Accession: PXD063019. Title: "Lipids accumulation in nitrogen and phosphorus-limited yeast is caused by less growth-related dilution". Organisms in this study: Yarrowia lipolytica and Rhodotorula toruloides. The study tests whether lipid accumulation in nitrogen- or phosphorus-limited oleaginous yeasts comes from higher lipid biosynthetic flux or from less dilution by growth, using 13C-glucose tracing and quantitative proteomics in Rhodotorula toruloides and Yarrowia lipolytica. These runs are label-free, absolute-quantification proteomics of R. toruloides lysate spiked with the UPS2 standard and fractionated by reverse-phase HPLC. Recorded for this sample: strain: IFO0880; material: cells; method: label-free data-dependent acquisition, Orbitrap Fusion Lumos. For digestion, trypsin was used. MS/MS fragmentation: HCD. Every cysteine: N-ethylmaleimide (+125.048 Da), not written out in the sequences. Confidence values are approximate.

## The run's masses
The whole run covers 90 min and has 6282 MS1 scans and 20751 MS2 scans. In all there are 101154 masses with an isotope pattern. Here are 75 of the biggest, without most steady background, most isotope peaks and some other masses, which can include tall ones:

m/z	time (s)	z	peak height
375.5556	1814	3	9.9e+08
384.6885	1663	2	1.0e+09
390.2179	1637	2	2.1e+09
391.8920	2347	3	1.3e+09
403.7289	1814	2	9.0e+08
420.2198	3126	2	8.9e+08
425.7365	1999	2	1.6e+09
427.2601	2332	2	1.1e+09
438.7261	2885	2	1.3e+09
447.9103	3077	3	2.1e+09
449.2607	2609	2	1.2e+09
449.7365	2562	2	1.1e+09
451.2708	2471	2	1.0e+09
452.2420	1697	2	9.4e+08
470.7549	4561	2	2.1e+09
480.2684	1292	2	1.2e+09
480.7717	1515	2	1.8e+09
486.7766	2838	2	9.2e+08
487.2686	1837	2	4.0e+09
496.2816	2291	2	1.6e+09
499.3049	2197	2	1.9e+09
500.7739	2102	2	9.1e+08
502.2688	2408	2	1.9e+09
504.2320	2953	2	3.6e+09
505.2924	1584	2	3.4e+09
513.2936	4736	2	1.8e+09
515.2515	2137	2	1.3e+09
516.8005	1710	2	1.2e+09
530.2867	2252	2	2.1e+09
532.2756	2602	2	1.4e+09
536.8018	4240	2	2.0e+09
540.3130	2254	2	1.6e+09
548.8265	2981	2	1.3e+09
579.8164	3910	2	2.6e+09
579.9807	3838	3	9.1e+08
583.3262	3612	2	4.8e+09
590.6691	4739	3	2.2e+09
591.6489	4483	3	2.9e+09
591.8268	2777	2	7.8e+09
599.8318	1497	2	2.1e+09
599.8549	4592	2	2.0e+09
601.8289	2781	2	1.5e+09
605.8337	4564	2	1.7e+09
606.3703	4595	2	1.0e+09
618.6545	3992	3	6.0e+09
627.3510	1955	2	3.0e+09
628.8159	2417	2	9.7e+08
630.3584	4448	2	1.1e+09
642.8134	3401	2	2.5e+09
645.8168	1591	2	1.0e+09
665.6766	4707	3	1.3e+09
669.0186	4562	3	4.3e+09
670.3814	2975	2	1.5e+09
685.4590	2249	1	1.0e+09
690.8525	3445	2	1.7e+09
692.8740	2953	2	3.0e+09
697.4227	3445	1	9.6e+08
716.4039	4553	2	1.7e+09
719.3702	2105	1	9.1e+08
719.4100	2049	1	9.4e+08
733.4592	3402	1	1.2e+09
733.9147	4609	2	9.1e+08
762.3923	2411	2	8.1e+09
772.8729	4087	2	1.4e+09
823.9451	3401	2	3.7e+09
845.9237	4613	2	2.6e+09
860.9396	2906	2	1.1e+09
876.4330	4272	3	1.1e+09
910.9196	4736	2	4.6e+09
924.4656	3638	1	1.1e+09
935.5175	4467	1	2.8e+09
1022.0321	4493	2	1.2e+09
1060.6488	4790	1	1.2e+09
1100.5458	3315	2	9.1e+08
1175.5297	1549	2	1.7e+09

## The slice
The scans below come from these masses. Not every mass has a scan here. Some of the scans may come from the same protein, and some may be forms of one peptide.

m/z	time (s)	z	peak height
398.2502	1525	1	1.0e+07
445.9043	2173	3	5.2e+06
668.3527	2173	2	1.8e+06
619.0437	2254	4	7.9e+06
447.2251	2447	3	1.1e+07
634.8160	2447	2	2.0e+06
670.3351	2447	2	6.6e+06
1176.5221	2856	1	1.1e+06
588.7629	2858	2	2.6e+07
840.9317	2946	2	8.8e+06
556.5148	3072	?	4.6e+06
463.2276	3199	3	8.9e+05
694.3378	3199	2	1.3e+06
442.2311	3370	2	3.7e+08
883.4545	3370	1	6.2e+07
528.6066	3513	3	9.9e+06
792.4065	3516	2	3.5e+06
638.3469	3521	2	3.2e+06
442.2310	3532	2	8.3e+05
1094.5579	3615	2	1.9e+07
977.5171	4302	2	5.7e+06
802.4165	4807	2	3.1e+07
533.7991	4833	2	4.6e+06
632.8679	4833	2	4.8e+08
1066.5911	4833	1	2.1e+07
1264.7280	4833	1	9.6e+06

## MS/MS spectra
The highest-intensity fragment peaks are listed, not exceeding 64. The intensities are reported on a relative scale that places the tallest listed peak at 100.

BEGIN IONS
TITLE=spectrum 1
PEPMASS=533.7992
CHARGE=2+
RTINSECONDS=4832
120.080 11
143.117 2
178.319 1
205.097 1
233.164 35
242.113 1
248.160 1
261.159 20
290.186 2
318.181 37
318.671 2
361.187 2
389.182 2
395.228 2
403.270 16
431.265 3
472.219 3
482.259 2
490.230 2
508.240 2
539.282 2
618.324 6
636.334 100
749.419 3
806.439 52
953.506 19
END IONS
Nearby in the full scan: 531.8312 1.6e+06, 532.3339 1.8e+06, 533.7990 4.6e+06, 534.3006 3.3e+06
Top candidate: IFGIPGSFTK (99%)
Annotation:
120.080  immonium F
205.097  internal FG
233.164  a2
242.113  internal PGS
248.160  y2
261.159  b2
290.186  a3
318.181  b3
318.671  y6^2
389.182  internal PGSF
395.228  y3
403.270  a4
431.265  b4
482.259  y4
490.230  internal PGSFT
539.282  y5
618.324  y6-18
636.334  y6
749.419  y7
806.439  y8
953.506  y9

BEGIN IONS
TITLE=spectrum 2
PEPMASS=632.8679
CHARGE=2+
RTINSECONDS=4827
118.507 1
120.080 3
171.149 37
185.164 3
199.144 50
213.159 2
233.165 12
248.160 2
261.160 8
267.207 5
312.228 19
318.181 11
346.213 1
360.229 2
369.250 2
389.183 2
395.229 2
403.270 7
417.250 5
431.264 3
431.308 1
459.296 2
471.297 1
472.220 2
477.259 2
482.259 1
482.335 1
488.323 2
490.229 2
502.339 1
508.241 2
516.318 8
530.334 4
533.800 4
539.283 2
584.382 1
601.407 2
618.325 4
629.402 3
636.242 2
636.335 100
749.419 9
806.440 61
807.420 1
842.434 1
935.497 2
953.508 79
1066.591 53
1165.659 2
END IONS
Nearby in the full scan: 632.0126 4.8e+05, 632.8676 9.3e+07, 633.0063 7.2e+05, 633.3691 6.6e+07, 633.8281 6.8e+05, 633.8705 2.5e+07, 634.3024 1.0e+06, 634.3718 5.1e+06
Relative to scan 1, this peptide measures about 198.14 Da heavier. The two peak together, so the shorter may have broken off the longer in the ion source. Shared peaks include that scan's y2, y3, y4, y5, y6, y7, y8 and y9. Moved by the same mass: scan 1's b2 to 459.296 (b4 here), b3 to 516.318 (b5 here), b4 to 629.402 (b6 here).
Top candidate: VVIFGIPGSFTK (99%)
Annotation:
120.080  immonium F
171.149  a2
185.164  internal VI-28
199.144  b2
213.159  internal VI
233.165  internal IF-28
248.160  y2
261.160  internal IF
312.228  b3
318.181  internal IFG
360.229  internal VIF
389.183  internal PGSF
395.229  y3
417.250  internal VIFG
431.264  internal IFGI
459.296  b4
477.259  y9^2
482.259  y4
488.323  a5
490.229  internal PGSFT
516.318  b5
533.800  y10^2
539.283  y5
601.407  a6
618.325  y6-18
629.402  b6
636.335  y6
749.419  y7
806.440  y8
935.497  y9-18
953.508  y9
1066.591  y10
1165.659  y11

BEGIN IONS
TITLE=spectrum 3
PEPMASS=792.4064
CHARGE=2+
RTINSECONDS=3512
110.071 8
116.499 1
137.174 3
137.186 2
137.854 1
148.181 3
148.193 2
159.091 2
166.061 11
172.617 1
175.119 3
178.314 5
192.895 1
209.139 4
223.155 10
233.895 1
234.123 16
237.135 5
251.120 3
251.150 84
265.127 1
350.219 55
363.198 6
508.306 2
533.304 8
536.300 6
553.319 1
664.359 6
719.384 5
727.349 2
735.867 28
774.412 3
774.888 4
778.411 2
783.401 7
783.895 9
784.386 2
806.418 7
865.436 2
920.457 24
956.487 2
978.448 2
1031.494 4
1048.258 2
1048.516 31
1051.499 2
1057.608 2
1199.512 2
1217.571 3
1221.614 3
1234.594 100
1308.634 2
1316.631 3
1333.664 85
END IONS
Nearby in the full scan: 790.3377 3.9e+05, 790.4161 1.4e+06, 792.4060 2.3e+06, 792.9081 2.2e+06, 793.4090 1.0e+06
Top candidate: LHVWQNSWGLSTR (99%)
Annotation:
110.071  immonium H
159.091  immonium W
175.119  y1
209.139  internal HV-28
223.155  a2
237.135  internal HV
251.150  b2
350.219  b3
363.198  y3
508.306  a4
533.304  y5
536.300  b4
664.359  b5
719.384  y6
727.349  y12-17^2
735.867  y12^2
783.401  precursor-18^2
783.895  precursor-17^2
806.418  y7
865.436  b7
920.457  y8
1031.494  y9-17
1048.516  y9
1217.571  y10-17
1221.614  b10
1234.594  y10
1316.631  y11-17
1333.664  y11

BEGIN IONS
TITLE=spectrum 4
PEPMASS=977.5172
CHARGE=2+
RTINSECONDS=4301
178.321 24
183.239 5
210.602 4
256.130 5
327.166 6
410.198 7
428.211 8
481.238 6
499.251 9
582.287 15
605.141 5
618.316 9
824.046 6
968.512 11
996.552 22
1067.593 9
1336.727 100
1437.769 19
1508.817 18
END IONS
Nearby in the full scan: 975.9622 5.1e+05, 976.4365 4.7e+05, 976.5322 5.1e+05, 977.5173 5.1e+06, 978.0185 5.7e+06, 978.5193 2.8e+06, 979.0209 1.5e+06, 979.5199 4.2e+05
Top candidate: TATTAATPTAAPALQLCVK (90%)
Annotation:
256.130  b3-18
428.211  b5-18
499.251  b6-18
618.316  b7
968.512  precursor-18^2
996.552  y8
1067.593  y9
1336.727  y12
1437.769  y13
1508.817  y14

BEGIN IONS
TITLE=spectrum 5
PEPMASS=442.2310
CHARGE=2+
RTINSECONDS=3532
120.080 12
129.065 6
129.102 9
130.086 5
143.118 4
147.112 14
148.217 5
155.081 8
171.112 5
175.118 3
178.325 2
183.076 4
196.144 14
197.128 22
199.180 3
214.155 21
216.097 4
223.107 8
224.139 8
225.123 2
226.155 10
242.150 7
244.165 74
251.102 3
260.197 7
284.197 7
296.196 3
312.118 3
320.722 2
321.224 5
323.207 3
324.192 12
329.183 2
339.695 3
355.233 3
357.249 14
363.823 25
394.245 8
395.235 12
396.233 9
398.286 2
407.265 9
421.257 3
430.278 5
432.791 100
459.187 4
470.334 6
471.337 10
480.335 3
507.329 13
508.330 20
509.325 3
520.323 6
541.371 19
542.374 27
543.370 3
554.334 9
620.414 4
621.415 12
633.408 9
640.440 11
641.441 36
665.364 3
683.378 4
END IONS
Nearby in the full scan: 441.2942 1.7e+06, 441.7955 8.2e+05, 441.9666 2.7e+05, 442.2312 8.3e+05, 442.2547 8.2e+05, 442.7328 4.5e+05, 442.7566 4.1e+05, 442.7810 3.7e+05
Top candidate: EAEFFLK (90%)
Annotation:
120.080  immonium F
129.102  y1-18
130.086  y1-17
147.112  y1
183.076  b2-18
260.197  y2
312.118  b3-18
407.265  y3
459.187  b4-18
554.334  y4
665.364  y5-18
683.378  y5
Apparently also in the isolation window: QIVALLPK [z=2] - b2 242.150, y2 244.165, y3 357.249, y4 470.334, y5 541.371, y6 640.440

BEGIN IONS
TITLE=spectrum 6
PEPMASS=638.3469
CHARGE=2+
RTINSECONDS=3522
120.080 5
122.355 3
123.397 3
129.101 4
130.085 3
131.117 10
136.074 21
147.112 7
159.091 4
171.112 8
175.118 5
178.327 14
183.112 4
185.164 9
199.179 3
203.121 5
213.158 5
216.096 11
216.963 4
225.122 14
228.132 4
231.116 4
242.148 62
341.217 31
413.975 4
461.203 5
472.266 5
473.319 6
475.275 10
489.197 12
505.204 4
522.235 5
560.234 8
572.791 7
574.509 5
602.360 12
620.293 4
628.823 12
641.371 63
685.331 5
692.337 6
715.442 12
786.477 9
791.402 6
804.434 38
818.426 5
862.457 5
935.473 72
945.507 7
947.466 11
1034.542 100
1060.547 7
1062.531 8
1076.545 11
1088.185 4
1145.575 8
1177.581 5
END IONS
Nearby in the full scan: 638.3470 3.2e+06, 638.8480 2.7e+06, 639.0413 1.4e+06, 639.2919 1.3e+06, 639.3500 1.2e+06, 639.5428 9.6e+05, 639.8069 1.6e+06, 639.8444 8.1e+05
Top candidate: IQVMYPAQLGR (95%)
Annotation:
136.074  immonium Y
171.112  internal LG
175.118  y1
203.121  internal VM-28
225.122  b2-17
228.132  internal QV
231.116  internal VM
242.148  b2
341.217  b3
522.235  internal QVMY
641.371  y6
804.434  y7
935.473  y8
1034.542  y9
1145.575  y10-17

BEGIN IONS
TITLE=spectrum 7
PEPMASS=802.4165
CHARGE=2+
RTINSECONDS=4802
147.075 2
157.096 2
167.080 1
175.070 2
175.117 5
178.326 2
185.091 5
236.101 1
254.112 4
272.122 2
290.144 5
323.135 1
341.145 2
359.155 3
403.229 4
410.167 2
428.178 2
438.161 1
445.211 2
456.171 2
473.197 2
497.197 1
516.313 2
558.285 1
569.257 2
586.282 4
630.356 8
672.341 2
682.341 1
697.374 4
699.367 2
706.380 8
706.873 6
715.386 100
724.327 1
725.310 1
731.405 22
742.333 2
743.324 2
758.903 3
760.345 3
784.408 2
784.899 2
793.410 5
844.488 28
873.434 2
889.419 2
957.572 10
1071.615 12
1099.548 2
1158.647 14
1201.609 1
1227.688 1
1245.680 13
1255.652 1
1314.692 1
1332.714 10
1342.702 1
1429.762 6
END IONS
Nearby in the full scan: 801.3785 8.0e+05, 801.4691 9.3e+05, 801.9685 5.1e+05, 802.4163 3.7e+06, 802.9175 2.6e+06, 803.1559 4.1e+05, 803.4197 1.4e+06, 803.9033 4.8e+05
Top candidate: SSPSSSNLLTNLLDR (99%)
Annotation:
147.075  a2
157.096  internal SP-28
167.080  internal SP-18
175.070  b2
175.117  y1
185.091  internal SP
254.112  b3-18
272.122  b3
290.144  y2
341.145  b4-18
359.155  b4
403.229  y3
428.178  b5-18
473.197  internal PSSSN
516.313  y4
586.282  internal PSSSNL
630.356  y5
706.380  y13-18^2
706.873  y13-17^2
715.386  y13^2
731.405  y6
742.333  b8-18
743.324  b8-17
758.903  y14^2
760.345  b8
793.410  precursor-18^2
844.488  y7
873.434  b9
957.572  y8
1071.615  y9
1158.647  y10
1201.609  b12
1245.680  y11
1314.692  b13
1332.714  y12
1429.762  y13

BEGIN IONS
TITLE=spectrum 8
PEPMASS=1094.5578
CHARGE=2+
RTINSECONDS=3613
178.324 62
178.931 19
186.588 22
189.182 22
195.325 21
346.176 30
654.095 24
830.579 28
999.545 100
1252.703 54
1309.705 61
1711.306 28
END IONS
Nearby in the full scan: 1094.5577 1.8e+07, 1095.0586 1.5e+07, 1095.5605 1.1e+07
Top candidate: VTYVGEETGPGVGPSGAEAVLAK (60%); or something else (40%)
Annotation:
346.176  b3-18
999.545  y11
1252.703  y14
1309.705  y15

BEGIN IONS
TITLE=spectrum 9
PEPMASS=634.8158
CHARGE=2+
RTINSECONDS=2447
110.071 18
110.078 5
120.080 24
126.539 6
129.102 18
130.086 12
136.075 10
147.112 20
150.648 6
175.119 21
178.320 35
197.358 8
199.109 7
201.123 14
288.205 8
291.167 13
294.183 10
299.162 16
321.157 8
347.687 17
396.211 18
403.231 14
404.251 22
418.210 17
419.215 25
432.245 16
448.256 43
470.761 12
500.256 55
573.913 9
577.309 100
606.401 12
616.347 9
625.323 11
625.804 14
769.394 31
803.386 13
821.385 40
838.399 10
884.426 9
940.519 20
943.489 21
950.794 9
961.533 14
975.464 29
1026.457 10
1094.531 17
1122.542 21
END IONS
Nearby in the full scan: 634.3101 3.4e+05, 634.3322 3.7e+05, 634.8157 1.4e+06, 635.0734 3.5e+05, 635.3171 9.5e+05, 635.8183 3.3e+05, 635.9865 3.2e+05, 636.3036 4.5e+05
Top candidate: DLRDGYTPGFK (99%)
Annotation:
120.080  immonium F
129.102  y1-18
130.086  y1-17
136.075  immonium Y
147.112  y1
199.109  internal TP
201.123  a2
294.183  y2
347.687  y6-18^2
448.256  y4
500.256  b4
577.309  y10^2
625.804  precursor-18^2
769.394  y7
803.386  b7-18
821.385  b7
884.426  y8
975.464  b9
1094.531  a10
1122.542  b10

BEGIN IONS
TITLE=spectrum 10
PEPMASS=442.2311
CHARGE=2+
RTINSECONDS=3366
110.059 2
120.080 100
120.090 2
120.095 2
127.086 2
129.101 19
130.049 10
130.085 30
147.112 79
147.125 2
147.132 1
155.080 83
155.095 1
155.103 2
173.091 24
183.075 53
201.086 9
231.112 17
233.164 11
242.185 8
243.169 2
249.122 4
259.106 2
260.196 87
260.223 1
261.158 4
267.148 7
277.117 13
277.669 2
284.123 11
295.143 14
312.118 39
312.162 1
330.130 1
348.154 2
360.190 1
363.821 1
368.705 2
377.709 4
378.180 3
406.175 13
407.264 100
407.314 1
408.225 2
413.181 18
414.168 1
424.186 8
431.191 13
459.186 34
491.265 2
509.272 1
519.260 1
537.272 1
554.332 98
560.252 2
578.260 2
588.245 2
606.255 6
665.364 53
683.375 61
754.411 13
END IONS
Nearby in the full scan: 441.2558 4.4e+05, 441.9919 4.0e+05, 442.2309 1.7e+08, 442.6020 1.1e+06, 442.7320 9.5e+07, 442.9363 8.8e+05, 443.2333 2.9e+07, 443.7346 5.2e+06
Same precursor as scan 5, but 3 min earlier. Recurring here: scan 5's y1, y2, y3, y4 and y5.
Top candidate: EAEFFLK (99%)
Annotation:
120.080  immonium F
129.101  y1-18
130.085  y1-17
147.112  y1
173.091  a2
183.075  b2-18
201.086  b2
233.164  internal FL-28
242.185  y2-18
243.169  y2-17
249.122  internal EF-28
259.106  internal EF-18
260.196  y2
261.158  internal FL
267.148  internal FF-28
277.117  internal EF
277.669  y4^2
295.143  internal FF
312.118  b3-18
330.130  b3
348.154  internal AEF
368.705  y6-18^2
377.709  y6^2
406.175  internal EFF-18
407.264  y3
408.225  internal FFL
424.186  internal EFF
459.186  b4-18
537.272  internal EFFL
554.332  y4
606.255  b5-18
665.364  y5-18
683.375  y5
754.411  y6

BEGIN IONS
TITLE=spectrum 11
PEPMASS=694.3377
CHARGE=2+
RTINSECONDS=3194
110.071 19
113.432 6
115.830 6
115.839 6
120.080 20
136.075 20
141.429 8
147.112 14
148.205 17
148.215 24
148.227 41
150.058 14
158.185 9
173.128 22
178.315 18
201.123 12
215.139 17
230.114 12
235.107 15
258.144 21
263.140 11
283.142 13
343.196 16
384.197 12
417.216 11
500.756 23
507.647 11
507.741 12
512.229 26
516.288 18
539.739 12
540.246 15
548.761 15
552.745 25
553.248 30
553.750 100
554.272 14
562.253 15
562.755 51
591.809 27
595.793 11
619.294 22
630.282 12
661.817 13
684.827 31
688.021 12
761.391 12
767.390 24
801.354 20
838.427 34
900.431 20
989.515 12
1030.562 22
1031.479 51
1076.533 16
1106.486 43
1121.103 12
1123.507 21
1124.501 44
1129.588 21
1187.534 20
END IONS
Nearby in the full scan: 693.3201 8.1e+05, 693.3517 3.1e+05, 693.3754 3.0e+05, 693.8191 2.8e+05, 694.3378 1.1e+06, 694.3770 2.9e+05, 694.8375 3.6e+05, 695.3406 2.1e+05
Top candidate: SLGVMVMVHGDDK (99%)
Annotation:
110.071  immonium H
147.112  y1
173.128  a2
201.123  b2
258.144  b3
801.354  y7
900.431  y8
1031.479  y9
1187.534  y11

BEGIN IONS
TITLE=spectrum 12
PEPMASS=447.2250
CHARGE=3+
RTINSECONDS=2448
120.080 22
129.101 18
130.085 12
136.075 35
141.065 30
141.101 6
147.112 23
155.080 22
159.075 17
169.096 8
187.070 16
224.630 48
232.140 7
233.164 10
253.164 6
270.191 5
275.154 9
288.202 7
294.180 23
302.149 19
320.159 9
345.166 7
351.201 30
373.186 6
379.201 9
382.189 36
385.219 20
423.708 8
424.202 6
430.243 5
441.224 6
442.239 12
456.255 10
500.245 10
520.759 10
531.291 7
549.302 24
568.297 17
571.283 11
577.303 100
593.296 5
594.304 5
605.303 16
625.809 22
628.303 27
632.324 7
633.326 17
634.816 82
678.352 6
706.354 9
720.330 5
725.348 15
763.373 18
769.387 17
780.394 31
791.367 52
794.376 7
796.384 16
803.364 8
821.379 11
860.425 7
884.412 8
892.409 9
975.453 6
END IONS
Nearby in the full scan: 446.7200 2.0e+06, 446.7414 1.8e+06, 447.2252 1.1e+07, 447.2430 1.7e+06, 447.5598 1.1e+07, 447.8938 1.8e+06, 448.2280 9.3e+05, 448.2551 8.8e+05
Against scan 9, the neutral mass is about 71.04 Da heavier. The two peak together, so the shorter may have broken off the longer in the ion source. The peaks in common include that scan's y1, y2, y7, y8 and y10^2. Moved by the same mass: that scan's b4 to 571.283 (b5 here), b7 to 892.409 (b8 here).
Top candidate: ADLRDGYTPGFK (99%)
Annotation:
120.080  immonium F
129.101  y1-18
130.085  y1-17
136.075  immonium Y
147.112  y1
155.080  internal PG
159.075  a2
187.070  b2
224.630  y4^2
270.191  internal LR
275.154  y5^2
294.180  y2
302.149  internal PGF
351.201  y3
385.219  internal DLR
430.243  y4-18
441.224  precursor-18^3
442.239  internal LRDG
456.255  b4
500.245  internal DLRD
520.759  y9^2
531.291  y5-18
549.302  y5
568.297  y10-18^2
571.283  b5
577.303  y10^2
625.809  y11-18^2
628.303  b6
634.816  y11^2
763.373  a7
769.387  y7
791.367  b7
884.412  y8
892.409  b8

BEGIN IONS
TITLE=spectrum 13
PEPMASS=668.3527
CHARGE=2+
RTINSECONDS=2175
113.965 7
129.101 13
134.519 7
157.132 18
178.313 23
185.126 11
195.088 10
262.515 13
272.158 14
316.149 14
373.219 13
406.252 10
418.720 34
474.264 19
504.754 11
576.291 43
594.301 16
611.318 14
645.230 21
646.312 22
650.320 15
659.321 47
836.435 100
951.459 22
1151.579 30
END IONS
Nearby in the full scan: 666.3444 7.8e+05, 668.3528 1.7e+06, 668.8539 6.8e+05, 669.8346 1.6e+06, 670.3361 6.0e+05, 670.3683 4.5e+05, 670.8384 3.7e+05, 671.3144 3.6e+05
Top candidate: ALSLDPQHTPTR (99%)
Annotation:
157.132  a2
185.126  b2
272.158  b3
316.149  internal SLD
373.219  y3
418.720  y7^2
474.264  y4
576.291  y10^2
594.301  y5-17
611.318  y5
836.435  y7
951.459  y8
1151.579  y10

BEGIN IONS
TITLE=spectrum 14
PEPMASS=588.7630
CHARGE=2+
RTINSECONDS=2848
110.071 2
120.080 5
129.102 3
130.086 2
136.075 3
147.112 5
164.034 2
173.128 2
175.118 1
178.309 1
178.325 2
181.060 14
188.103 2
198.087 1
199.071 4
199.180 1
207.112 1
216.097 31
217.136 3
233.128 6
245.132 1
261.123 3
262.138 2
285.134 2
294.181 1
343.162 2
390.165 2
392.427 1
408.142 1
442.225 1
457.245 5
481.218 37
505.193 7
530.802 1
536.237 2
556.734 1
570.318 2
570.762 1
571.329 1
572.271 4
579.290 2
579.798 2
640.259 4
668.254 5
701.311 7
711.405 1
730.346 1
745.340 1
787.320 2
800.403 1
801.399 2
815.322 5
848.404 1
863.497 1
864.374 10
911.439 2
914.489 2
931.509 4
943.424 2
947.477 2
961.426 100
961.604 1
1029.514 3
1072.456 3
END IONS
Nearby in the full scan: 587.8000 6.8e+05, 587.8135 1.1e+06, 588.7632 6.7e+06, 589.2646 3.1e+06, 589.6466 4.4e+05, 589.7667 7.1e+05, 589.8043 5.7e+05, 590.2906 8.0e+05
Top candidate: SQPYEDYFK (99%)
Annotation:
120.080  immonium F
129.102  y1-18
130.086  y1-17
136.075  immonium Y
147.112  y1
188.103  a2
198.087  b2-18
199.071  b2-17
216.097  b2
233.128  internal PY-28
261.123  internal PY
294.181  y2
390.165  internal PYE
408.142  internal YED
457.245  y3
481.218  y7^2
505.193  internal PYED
536.237  y8-18^2
572.271  y4
668.254  internal PYEDY
701.311  y5
815.322  internal PYEDYF
864.374  y6
943.424  y7-18
961.426  y7
1072.456  y8-17

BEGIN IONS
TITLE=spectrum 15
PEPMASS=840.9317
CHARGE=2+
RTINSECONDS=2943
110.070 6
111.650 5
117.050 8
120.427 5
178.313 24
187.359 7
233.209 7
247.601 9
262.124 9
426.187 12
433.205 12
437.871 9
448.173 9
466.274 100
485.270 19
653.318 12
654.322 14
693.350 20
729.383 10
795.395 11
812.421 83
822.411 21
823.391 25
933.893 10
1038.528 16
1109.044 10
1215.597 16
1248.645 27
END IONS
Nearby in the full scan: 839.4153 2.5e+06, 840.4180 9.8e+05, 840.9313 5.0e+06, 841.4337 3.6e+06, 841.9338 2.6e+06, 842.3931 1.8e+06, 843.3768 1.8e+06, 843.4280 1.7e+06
Top candidate: PAYTPLPTSATDPPPR (60%); or something else (40%)
Annotation:
433.205  b4
466.274  y4
822.411  y8-18
823.391  y8-17
1038.528  y10
1215.597  b12
1248.645  y12

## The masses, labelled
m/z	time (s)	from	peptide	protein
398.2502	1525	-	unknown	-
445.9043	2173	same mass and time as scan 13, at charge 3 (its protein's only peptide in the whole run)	ALSLDPQHTPTR	Pyridoxal phosphate-dependent transferase (A0A0K3C9S5) (rests on one peptide)
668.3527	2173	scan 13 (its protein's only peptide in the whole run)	ALSLDPQHTPTR	Pyridoxal phosphate-dependent transferase (A0A0K3C9S5) (rests on one peptide)
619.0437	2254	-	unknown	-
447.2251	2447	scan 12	ADLRDGYTPGFK	proline--tRNA ligase (A0A061BIG2)
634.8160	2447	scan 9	DLRDGYTPGFK	proline--tRNA ligase (A0A061BIG2)
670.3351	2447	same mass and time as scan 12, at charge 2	ADLRDGYTPGFK	proline--tRNA ligase (A0A061BIG2)
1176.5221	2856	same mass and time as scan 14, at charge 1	SQPYEDYFK	BY PROTMAP: gi|472587963|gb|EMS25459.1| alpha 1,2-mannosyltransferase, glycosyltransferase family 15 protein [Rhodosporidium toruloides NP11] gi|647401534|emb|CDR47845.1| RHTO0S15e02674g1_1 [Rhodos... (A0A0K3CGV9)
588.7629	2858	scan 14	SQPYEDYFK	BY PROTMAP: gi|472587963|gb|EMS25459.1| alpha 1,2-mannosyltransferase, glycosyltransferase family 15 protein [Rhodosporidium toruloides NP11] gi|647401534|emb|CDR47845.1| RHTO0S15e02674g1_1 [Rhodos... (A0A0K3CGV9)
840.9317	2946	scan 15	PAYTPLPTSATDPPPR (uncertain)	BY PROTMAP: gi|472587963|gb|EMS25459.1| alpha 1,2-mannosyltransferase, glycosyltransferase family 15 protein [Rhodosporidium toruloides NP11] gi|647401534|emb|CDR47845.1| RHTO0S15e02674g1_1 [Rhodos... (A0A0K3CGV9), if the peptide is right
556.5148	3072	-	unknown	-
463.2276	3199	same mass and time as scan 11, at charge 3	SLGVMVMVHGDDK	proline--tRNA ligase (A0A061BIG2)
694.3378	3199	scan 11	SLGVMVMVHGDDK	proline--tRNA ligase (A0A061BIG2)
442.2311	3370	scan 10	EAEFFLK	proline--tRNA ligase (A0A061BIG2)
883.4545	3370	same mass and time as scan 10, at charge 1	EAEFFLK	proline--tRNA ligase (A0A061BIG2)
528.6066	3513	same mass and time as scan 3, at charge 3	LHVWQNSWGLSTR	proline--tRNA ligase (A0A061BIG2)
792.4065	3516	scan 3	LHVWQNSWGLSTR	proline--tRNA ligase (A0A061BIG2)
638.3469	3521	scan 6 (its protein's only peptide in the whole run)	IQVMYPAQLGR	Aspartic-type endopeptidase (A0A511K9F6) (rests on one peptide)
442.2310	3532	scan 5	EAEFFLK	proline--tRNA ligase (A0A061BIG2)
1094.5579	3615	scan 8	VTYVGEETGPGVGPSGAEAVLAK (uncertain)	Putative peroxiredoxin (A0A511KC12), if the peptide is right
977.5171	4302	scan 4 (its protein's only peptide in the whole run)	TATTAATPTAAPALQLCVK	L-serine ammonia-lyase (A0A0K3C5F7) (rests on one peptide)
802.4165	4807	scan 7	SSPSSSNLLTNLLDR	BY PROTMAP: gi|472587963|gb|EMS25459.1| alpha 1,2-mannosyltransferase, glycosyltransferase family 15 protein [Rhodosporidium toruloides NP11] gi|647401534|emb|CDR47845.1| RHTO0S15e02674g1_1 [Rhodos... (A0A0K3CGV9)
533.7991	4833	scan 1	IFGIPGSFTK	Putative peroxiredoxin (A0A511KC12)
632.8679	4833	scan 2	VVIFGIPGSFTK	Putative peroxiredoxin (A0A511KC12)
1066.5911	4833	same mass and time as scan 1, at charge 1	IFGIPGSFTK	Putative peroxiredoxin (A0A511KC12)
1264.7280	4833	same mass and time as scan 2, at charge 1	VVIFGIPGSFTK	Putative peroxiredoxin (A0A511KC12)

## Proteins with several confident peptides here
- Scans 1 and 2: 2 peptides of Putative peroxiredoxin (Rt10032_c04g1930, A0A511KC12). These scans cover residues 408-419 of its 532 residues. Scan 8 may belong here too.
- Scans 3, 5, 9, 10, 11 and 12: 5 peptides of proline--tRNA ligase (RHTO0S_13e01662g, A0A061BIG2). These scans cover residues 159-165, 461-486 and 538-549 of its 711 residues.
- Scans 7 and 14: 2 peptides of BY PROTMAP: gi|472587963|gb|EMS25459.1| alpha 1,2-mannosyltransferase, glycosyltransferase family 15 protein [Rhodosporidium toruloides NP11] gi|647401534|emb|CDR47845.1| RHTO0S15e02674g1_1 [Rhodos... (FGENESH: predicted gene_7.424, A0A0K3CGV9). These scans cover residues 19-33 and 390-398 of its 483 residues. Scan 15 may belong here too.